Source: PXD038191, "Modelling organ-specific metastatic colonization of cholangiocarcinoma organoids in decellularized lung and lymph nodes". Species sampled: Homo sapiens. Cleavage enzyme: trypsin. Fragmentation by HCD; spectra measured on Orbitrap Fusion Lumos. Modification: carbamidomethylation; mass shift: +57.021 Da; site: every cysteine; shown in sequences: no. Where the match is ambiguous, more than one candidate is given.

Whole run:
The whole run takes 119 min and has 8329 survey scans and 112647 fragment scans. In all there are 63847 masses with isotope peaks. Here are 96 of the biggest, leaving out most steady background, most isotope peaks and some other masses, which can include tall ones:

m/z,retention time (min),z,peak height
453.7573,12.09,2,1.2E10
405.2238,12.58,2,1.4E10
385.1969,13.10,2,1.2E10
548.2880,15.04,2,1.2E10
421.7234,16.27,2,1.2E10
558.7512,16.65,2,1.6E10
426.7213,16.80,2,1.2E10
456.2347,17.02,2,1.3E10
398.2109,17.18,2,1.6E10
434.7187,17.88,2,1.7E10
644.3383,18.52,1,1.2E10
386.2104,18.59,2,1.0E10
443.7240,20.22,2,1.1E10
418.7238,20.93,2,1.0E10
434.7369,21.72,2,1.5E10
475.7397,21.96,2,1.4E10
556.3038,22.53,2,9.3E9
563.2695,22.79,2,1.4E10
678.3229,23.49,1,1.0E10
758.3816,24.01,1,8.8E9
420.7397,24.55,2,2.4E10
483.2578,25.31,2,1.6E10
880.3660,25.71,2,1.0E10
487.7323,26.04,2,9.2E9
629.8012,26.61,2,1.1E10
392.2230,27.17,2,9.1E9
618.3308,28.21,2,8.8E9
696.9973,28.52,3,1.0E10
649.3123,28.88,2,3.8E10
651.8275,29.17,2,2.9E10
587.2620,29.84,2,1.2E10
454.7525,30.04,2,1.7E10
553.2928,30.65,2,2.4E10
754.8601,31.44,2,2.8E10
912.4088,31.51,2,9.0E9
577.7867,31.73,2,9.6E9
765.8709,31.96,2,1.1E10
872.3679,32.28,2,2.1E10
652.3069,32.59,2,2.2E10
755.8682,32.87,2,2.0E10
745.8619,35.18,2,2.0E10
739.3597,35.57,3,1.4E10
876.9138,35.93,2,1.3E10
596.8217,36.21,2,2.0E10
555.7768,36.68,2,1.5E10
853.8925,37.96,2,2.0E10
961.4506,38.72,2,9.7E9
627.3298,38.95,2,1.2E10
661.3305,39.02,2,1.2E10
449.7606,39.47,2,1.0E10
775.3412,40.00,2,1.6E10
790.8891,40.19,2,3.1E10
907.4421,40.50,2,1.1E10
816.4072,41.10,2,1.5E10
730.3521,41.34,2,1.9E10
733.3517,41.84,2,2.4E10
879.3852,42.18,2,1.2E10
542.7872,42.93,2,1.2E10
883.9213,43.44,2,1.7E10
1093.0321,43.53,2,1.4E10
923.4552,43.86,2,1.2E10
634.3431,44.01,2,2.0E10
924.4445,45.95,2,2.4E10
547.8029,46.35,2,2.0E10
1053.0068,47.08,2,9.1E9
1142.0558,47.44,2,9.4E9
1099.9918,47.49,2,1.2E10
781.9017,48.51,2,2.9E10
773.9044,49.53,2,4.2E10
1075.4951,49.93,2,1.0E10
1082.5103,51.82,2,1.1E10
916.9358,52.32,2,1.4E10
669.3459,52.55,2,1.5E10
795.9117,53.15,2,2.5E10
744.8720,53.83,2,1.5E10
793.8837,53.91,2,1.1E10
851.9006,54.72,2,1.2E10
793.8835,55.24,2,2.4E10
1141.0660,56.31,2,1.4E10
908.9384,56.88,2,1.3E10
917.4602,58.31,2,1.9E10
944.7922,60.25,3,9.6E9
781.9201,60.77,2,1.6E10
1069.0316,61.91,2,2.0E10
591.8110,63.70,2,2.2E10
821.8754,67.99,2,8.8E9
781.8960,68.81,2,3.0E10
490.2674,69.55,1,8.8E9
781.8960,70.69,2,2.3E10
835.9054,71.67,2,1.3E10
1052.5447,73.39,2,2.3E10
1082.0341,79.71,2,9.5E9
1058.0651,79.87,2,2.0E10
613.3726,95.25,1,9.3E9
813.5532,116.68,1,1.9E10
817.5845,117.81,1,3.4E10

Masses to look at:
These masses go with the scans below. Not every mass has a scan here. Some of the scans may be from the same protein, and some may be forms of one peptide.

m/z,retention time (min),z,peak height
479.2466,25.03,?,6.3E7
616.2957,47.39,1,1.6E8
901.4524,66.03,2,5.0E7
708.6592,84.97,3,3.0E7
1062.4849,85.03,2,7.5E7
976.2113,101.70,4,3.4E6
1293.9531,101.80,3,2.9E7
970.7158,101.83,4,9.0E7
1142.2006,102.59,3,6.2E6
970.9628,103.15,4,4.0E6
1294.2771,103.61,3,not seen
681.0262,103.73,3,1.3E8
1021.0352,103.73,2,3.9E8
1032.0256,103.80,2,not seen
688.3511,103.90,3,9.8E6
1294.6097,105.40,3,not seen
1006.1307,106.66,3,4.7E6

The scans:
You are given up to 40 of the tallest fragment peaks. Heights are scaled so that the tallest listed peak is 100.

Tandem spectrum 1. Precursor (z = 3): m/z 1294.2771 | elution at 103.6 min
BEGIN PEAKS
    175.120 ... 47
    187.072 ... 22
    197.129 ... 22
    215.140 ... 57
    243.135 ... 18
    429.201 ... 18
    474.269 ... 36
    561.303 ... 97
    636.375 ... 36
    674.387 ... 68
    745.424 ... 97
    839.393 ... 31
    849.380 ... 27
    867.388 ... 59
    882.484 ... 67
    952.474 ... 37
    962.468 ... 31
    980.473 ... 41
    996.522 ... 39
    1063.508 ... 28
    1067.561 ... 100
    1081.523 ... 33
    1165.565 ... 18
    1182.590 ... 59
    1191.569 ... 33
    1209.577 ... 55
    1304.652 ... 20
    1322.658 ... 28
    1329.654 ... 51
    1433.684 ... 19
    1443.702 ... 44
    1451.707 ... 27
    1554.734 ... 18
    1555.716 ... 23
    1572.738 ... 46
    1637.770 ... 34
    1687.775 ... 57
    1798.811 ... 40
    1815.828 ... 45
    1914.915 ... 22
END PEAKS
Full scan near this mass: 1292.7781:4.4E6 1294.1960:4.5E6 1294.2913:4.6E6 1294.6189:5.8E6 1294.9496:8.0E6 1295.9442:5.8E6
Best candidate: EIGEATEHLTQLEADLTDVQDENFN(deam)ANHALSGLER 0.98
Peak annotations:
1067.56	y10
561.30	y5
745.42	y7
674.39	y6
882.48	y8
1182.59	y11
867.39	b8
215.14	a2
1687.78	y15
1209.58	b11
1329.65	y12
175.12	y1
1572.74	y14
1815.83	y16
1443.70	y13
980.47	b9
1798.81	y16-NH3
996.52	y9
952.47	a9
474.27	y4
1637.77	b15
1081.52	b10
1191.57	b11-H2O
839.39	a8
962.47	b9-H2O
1063.51	b10-H2O
1322.66	b12
849.38	b8-H2O
1451.71	b13
1555.72	y14-NH3
1914.92	y17
187.07	internal GE
1304.65	b12-H2O
1433.68	b13-H2O
1554.73	y14-H2O
243.14	b2
429.20	b4
1165.57	y11-NH3

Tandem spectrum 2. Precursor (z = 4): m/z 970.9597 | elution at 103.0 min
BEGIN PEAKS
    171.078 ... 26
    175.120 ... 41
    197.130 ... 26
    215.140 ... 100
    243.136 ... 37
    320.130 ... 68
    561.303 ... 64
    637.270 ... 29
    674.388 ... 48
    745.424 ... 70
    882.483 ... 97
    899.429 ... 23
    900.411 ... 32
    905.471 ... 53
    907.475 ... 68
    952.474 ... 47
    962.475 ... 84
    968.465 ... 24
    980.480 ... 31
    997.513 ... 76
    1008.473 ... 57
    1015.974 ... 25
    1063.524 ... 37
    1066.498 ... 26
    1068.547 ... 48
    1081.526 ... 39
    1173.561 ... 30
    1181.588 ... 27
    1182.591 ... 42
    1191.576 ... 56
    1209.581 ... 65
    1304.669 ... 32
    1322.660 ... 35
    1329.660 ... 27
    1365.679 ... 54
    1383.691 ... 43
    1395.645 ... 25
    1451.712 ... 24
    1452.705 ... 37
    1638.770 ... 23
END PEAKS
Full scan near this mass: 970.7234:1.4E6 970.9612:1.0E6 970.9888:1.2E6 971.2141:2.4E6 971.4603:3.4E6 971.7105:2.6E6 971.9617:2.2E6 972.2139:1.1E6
Same neutral mass as scan 1, at another charge. A modification may sit on another residue here, which would move the fragments between the two sites. Recurring here: that scan's b13, y1, y5, y6, y7, y8, y11 and y12.
Best candidate: EIGEATEHLTQLEADLTDVQDENFNAN(deam)HALSGLER 0.90
Peak annotations:
215.14	a2
882.48	y8
997.51	y9
745.42	y7
1209.58	b11
561.30	y5
1191.58	b11-H2O
674.39	y6
1068.55	y10
952.47	a9
1182.59	y11
175.12	y1
1081.53	b10
1452.71	b13 isotope
243.14	b2
1322.66	b12
1304.67	b12-H2O
980.48	b9
1329.66	y12
1181.59	a11
1451.71	b13

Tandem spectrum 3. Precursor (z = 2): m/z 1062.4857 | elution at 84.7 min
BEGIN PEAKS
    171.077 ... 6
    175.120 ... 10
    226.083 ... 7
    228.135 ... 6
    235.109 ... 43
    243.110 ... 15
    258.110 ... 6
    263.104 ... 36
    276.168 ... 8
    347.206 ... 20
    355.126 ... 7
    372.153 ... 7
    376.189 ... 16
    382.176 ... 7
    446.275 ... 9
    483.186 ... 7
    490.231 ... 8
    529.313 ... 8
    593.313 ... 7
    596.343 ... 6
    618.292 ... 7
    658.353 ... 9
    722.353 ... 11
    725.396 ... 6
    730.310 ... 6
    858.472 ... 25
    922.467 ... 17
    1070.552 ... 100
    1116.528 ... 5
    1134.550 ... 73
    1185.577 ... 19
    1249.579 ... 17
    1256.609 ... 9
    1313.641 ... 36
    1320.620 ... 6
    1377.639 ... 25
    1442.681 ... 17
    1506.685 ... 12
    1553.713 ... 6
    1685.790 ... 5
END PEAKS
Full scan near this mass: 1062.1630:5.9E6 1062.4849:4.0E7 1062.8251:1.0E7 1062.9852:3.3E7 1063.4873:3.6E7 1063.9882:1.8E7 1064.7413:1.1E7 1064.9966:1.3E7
Best candidate: DFLNQEGADPDSIEM(ox)VATR 0.99
Peak annotations:
1070.55	y10-CH4SO
1134.55	y10
235.11	a2
1313.64	y13-CH4SO
263.10	b2
1377.64	y13
858.47	y8-CH4SO
347.21	y3
1185.58	y11-CH4SO
922.47	y8
1442.68	y14-CH4SO
1249.58	y11
376.19	b3
243.11	internal NQ
1506.69	y14
722.35	y6
175.12	y1
446.28	y4
658.35	y6-CH4SO
276.17	y2
529.31	y5-CH4SO
490.23	b4
372.15	internal NQE
593.31	y5
618.29	b5
1320.62	y12
228.14	internal LN
730.31	b6-NH3
258.11	internal QE

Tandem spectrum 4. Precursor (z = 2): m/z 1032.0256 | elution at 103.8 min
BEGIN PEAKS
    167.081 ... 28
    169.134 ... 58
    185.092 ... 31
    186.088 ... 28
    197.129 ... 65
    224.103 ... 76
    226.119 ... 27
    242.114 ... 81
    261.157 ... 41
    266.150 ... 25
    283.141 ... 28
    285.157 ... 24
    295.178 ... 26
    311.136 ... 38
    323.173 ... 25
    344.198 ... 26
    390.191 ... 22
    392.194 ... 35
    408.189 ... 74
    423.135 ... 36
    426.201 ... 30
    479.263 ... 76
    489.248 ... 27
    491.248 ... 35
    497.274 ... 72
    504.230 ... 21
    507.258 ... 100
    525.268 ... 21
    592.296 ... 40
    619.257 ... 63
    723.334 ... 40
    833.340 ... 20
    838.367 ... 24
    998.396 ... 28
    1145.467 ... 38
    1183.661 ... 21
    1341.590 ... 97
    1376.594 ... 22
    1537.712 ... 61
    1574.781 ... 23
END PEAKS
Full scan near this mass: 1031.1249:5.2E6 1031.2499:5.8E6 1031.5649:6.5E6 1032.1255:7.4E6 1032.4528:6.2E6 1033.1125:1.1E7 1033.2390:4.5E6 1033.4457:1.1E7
Best candidate: unidentified

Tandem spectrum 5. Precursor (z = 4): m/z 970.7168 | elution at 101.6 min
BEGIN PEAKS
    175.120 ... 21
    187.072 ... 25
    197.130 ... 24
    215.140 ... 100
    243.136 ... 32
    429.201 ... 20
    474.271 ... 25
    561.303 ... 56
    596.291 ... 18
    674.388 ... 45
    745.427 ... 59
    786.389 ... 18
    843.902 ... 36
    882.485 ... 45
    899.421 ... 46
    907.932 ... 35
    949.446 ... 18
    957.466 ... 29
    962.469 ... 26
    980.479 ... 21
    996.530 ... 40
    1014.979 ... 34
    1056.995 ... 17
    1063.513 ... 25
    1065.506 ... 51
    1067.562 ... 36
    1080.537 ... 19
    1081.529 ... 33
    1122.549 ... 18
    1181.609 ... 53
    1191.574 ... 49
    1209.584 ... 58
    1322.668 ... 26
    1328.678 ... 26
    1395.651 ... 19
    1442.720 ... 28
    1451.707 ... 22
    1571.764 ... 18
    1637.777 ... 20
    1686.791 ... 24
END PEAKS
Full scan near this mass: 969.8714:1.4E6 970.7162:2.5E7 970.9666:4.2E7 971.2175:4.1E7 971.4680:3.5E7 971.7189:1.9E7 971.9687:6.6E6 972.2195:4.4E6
Compared with scan 1, the neutral mass is about 0.97 Da lighter. The peaks in common include scan 1's y1, y4, y5, y6, y7, y8, y9 and y10. Moved by the same mass: that scan's y11 to 1181.61, y12 to 1328.68, y13 to 1442.72, y14 to 1571.76, y15 to 1686.79.
Best candidate: EIGEATEHLTQLEADLTDVQDENFNANHALSGLER 0.99
Peak annotations:
215.14	a2
745.43	y7
1209.58	b11
561.30	y5
1181.61	y11
1065.51	y19++
1191.57	b11-H2O
899.42	y16-NH3++
882.49	y8
674.39	y6
996.53	y9
1067.56	y10
843.90	y15++
907.93	y16++
1014.98	y18++
1081.53	b10
243.14	b2
957.47	y17++
1442.72	y13
1322.67	b12
962.47	b9-H2O
1328.68	y12
1063.51	b10-H2O
187.07	internal GE
474.27	y4
1686.79	y15
1451.71	b13
175.12	y1
980.48	b9
429.20	b4
1637.78	b15
1571.76	y14
786.39	y14++
596.29	b11-H2O++
1057.00	y19-NH3++

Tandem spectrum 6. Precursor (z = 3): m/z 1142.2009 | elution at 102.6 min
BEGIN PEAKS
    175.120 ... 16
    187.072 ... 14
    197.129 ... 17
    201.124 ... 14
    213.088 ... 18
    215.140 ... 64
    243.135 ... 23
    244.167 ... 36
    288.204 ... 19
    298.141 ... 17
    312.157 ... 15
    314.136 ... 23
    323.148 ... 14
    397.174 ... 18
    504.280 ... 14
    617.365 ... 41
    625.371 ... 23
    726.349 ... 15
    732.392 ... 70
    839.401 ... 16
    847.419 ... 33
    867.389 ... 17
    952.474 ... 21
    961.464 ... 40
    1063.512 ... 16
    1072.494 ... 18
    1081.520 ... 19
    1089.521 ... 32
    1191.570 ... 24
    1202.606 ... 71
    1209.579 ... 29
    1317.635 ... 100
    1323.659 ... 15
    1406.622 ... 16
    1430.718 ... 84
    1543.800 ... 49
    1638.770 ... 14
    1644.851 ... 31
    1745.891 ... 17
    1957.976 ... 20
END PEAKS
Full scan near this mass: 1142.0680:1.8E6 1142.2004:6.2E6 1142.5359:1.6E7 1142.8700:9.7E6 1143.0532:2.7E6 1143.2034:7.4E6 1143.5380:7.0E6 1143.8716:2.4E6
Relative to scan 5, this peptide measures about 455.26 Da lighter. Recurring here: that scan's b2, b10 and b11. Moved by the same mass: that scan's y11 to 726.35 (y7 here).
Best candidate: EIGEATEHLTQLEADLTDVQDENFNANHALS 0.60
Peak annotations:
215.14	a2
1209.58	b11
1191.57	b11-H2O
243.14	b2
1081.52	b10
867.39	b8
1063.51	b10-H2O
726.35	y7
323.15	internal ANH
201.12	y2-H2O

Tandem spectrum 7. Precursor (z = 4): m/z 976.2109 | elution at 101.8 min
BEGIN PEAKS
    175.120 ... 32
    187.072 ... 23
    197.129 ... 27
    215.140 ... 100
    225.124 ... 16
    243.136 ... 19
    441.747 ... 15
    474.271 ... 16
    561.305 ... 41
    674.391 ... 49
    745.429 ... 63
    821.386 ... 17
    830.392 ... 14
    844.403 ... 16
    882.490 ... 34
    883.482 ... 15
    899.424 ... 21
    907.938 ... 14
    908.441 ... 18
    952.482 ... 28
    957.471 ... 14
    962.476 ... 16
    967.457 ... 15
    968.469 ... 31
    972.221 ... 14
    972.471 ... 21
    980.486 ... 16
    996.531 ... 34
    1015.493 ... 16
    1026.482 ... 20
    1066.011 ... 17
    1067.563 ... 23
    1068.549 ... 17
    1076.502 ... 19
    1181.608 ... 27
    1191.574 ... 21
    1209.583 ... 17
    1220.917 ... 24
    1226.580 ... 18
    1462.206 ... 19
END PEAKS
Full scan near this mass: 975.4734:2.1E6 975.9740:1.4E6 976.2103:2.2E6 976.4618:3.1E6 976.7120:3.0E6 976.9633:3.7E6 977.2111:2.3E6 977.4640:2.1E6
Best candidate: EIGEATEHLTQLEADLTDVQDENFNANHALSGLER plus a sodium ion in place of a proton (+21.982 Da), site not determined 0.40
Peak annotations:
215.14	a2
745.43	y7
674.39	y6
561.31	y5
996.53	y9
882.49	y8
175.12	y1
952.48	a9
1181.61	y11
187.07	internal GE
1067.56	y10
1191.57	b11-H2O
899.42	y16-NH3++
243.14	b2
1076.50	y19++
908.44	y16++ isotope
1209.58	b11
474.27	y4
980.49	b9
225.12	b2-H2O
962.48	b9-H2O
441.75	y8++
907.94	y16++
957.47	y17++

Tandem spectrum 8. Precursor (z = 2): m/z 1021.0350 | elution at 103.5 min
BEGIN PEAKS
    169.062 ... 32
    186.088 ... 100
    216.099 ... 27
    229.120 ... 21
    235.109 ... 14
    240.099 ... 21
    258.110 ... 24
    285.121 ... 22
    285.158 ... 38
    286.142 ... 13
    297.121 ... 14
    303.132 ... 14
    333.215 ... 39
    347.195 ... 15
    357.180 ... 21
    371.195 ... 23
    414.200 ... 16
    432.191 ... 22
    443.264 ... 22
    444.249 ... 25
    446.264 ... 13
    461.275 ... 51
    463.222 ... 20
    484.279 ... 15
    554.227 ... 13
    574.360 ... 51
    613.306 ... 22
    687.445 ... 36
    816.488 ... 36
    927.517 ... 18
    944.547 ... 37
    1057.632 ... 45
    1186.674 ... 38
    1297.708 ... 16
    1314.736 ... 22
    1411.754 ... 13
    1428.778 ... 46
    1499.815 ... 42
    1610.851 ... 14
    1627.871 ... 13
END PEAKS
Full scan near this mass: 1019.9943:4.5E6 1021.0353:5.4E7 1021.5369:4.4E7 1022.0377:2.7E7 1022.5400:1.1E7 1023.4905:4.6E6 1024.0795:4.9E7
Best candidate: GQVEQANQELQELIQSVK 0.99
Peak annotations:
186.09	b2
461.28	y4
574.36	y5
1428.78	y12
1057.63	y9
1499.82	y13
333.22	y3
285.16	b3
1186.67	y10
944.55	y8
816.49	y7
687.45	y6
169.06	b2-NH3
216.10	internal QS
444.25	y4-NH3
258.11	internal EQ
371.20	internal QEL
443.26	y4-H2O
1314.74	y11
357.18	internal QVE
240.10	internal EQ-H2O
229.12	internal VE
927.52	y8-NH3
1297.71	y11-NH3
414.20	b4
484.28	internal LQEL
1610.85	y14-NH3
1627.87	y14
1411.75	y12-NH3

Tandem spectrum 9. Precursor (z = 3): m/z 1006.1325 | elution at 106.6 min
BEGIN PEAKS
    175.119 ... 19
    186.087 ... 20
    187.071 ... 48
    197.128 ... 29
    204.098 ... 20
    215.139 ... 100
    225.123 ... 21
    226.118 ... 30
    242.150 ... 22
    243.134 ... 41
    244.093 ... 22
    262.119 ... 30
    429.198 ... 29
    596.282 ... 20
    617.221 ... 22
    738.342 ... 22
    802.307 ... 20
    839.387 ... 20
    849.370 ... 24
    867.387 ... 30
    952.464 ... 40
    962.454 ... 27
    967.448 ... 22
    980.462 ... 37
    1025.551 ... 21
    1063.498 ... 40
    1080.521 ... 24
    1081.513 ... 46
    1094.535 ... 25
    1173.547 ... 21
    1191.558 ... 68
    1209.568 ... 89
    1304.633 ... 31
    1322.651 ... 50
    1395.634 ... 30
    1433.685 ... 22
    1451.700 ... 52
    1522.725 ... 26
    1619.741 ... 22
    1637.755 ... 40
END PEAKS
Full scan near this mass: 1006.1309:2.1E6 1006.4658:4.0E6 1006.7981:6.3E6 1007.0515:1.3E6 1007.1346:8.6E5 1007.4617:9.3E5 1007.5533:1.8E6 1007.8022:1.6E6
Against scan 5, the neutral mass is about 863.46 Da lighter. Shared peaks include scan 5's b2, b4, b9, b10, b11, b12, b13 and b15. Shifted by that mass: scan 5's y10 to 204.10 (y2 here).
Best candidate: EIGEATEHLTQLEADLTDVQDENFNAN 0.90
Peak annotations:
215.14	a2
1209.57	b11
1191.56	b11-H2O
1451.70	b13
1322.65	b12
187.07	y2-NH3
1081.51	b10
243.13	b2
1637.76	b15
1063.50	b10-H2O
980.46	b9
1304.63	b12-H2O
867.39	b8
262.12	internal NF
429.20	b4
962.45	b9-H2O
1522.73	b14
849.37	b8-H2O
1433.69	b13-H2O
1619.74	b15-H2O
244.09	internal QD
242.15	internal QL
225.12	b2-H2O
186.09	y2-H2O
839.39	a8
204.10	y2
596.28	b11-H2O++

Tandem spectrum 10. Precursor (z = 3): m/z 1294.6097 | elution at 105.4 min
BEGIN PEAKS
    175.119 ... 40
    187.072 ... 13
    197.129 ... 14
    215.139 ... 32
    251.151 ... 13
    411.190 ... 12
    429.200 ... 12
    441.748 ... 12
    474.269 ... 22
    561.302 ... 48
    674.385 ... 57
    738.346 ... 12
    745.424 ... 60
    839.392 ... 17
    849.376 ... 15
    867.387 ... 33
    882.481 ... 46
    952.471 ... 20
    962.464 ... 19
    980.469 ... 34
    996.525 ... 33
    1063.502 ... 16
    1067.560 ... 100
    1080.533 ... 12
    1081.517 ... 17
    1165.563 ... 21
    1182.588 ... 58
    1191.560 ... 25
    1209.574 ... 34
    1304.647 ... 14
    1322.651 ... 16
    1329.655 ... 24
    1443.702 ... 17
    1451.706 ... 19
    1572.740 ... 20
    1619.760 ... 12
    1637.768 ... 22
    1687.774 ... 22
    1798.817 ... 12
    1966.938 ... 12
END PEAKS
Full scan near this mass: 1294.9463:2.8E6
Best candidate: EIGEATEHLTQLEADLTDVQDENFN(deam)ANHALSGLER at M+1 0.55; or EIGEATEHLTQLEADLTDVQ(deam)DENFN(deam)ANHALSGLER 0.35
Peak annotations for the first candidate:
1067.56	y10
745.42	y7
1182.59	y11
674.39	y6
561.30	y5
882.48	y8
175.12	y1
1209.57	b11
980.47	b9
867.39	b8
996.53	y9
215.14	a2
1191.56	b11-H2O
1329.66	y12
474.27	y4
1687.77	y15
1637.77	b15
1165.56	y11-NH3
952.47	a9
1572.74	y14
1451.71	b13
962.46	b9-H2O
1443.70	y13
839.39	a8
1081.52	b10
1063.50	b10-H2O
1322.65	b12
849.38	b8-H2O
1304.65	b12-H2O
187.07	internal GE
251.15	internal HL
429.20	b4
1619.76	b15-H2O
1798.82	y16-NH3
1966.94	b18
441.75	y8++
411.19	b4-H2O

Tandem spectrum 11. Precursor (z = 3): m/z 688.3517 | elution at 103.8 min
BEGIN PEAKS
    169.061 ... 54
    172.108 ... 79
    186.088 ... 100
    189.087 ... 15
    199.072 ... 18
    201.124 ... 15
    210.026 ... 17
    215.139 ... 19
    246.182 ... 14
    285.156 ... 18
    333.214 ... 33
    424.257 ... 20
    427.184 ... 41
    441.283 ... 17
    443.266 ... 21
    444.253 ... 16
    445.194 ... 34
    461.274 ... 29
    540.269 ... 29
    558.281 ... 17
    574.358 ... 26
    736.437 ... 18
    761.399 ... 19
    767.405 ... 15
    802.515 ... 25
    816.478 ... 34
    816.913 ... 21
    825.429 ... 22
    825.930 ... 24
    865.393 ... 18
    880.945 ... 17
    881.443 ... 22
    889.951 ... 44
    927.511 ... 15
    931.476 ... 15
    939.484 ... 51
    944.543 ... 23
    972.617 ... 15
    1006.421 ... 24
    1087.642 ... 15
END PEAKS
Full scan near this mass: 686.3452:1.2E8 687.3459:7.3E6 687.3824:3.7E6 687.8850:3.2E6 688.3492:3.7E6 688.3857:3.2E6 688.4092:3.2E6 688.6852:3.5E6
Compared with scan 8, the neutral mass is about 21.98 Da heavier. The peaks in common include scan 8's b2, b3, y3, y4, y5, y7 and y8.
Best candidate: GQVEQANQELQELIQSVK and a sodium ion in place of a proton (+21.982 Da), position not fixed by the fragments 0.90
Peak annotations:
186.09	b2
169.06	b2-NH3
939.48	y16++
889.95	y15++
816.48	y7
333.21	y3
461.27	y4
574.36	y5
825.93	y14++ isotope
1006.42	b9
944.54	y8
881.44	y15-NH3++
825.43	y14++
443.27	y4-H2O
816.91	y14-NH3++
761.40	y13++
285.16	b3
880.95	y15-H2O++
927.51	y8-NH3
246.18	y2

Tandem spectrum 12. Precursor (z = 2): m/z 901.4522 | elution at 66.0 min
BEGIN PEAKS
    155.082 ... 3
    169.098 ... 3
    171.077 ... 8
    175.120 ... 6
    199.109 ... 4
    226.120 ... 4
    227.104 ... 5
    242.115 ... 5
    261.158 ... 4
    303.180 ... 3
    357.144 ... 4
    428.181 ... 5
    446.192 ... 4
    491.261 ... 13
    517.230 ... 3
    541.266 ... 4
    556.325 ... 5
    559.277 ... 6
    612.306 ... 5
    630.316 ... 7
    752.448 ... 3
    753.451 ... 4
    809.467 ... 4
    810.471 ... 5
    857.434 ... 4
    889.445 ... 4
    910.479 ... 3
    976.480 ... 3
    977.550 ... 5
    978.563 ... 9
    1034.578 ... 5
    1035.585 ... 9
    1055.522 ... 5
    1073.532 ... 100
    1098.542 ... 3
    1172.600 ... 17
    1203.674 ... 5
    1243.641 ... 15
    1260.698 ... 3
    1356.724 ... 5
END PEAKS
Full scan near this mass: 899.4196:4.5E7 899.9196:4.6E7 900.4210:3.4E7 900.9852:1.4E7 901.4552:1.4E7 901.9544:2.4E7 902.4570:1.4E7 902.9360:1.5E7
Best candidate: AN(deam)TSALAVPSPVSN(deam)SASAR 0.85
Peak annotations:
1073.53	y11
1172.60	y12
1243.64	y13
491.26	y5
630.32	b7
559.28	b6
175.12	y1
612.31	b7-H2O
1356.72	y14
1055.52	y11-H2O
428.18	b5-H2O
889.45	y9
446.19	b5
857.43	y18-NH3++
357.14	b4-H2O
541.27	b6-H2O
976.48	y10

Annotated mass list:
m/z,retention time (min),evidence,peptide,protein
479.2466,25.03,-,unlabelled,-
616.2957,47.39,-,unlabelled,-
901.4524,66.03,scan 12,AN(deam)TSALAVPSPVSN(deam)SASAR,LAMB2
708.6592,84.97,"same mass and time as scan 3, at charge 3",DFLNQEGADPDSIEM(ox)VATR,LAMB2
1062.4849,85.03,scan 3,DFLNQEGADPDSIEM(ox)VATR,LAMB2
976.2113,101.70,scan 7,"EIGEATEHLTQLEADLTDVQDENFNANHALSGLER plus a sodium ion in place of a proton (+21.982 Da), site not determined (only a guess)","LAMB2, if the peptide is right"
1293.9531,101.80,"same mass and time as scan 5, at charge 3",EIGEATEHLTQLEADLTDVQDENFNANHALSGLER,LAMB2
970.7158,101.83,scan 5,EIGEATEHLTQLEADLTDVQDENFNANHALSGLER,LAMB2
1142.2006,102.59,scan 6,EIGEATEHLTQLEADLTDVQDENFNANHALS (uncertain),"LAMB2, if the peptide is right"
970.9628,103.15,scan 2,EIGEATEHLTQLEADLTDVQDENFNAN(deam)HALSGLER,LAMB2
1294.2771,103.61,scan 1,EIGEATEHLTQLEADLTDVQDENFN(deam)ANHALSGLER,LAMB2
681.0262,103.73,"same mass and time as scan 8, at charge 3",GQVEQANQELQELIQSVK,LAMB2
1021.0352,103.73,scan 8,GQVEQANQELQELIQSVK,LAMB2
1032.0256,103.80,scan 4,unlabelled,-
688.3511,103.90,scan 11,"GQVEQANQELQELIQSVK, carrying a sodium ion in place of a proton (+21.982 Da) at an undetermined site",LAMB2
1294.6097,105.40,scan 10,EIGEATEHLTQLEADLTDVQDENFN(deam)ANHALSGLER at M+1 (uncertain),LAMB2
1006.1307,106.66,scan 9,EIGEATEHLTQLEADLTDVQDENFNAN,LAMB2

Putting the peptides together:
- Scans 1, 2, 3, 5, 8, 9, 10, 11 and 12: 5 peptides of Laminin subunit beta-2 (LAMB2, P55268). These scans cover residues 1268-1302, 1347-1365 and 1503-1539 of its 1798 residues. Scans 6 and 7 may belong here too.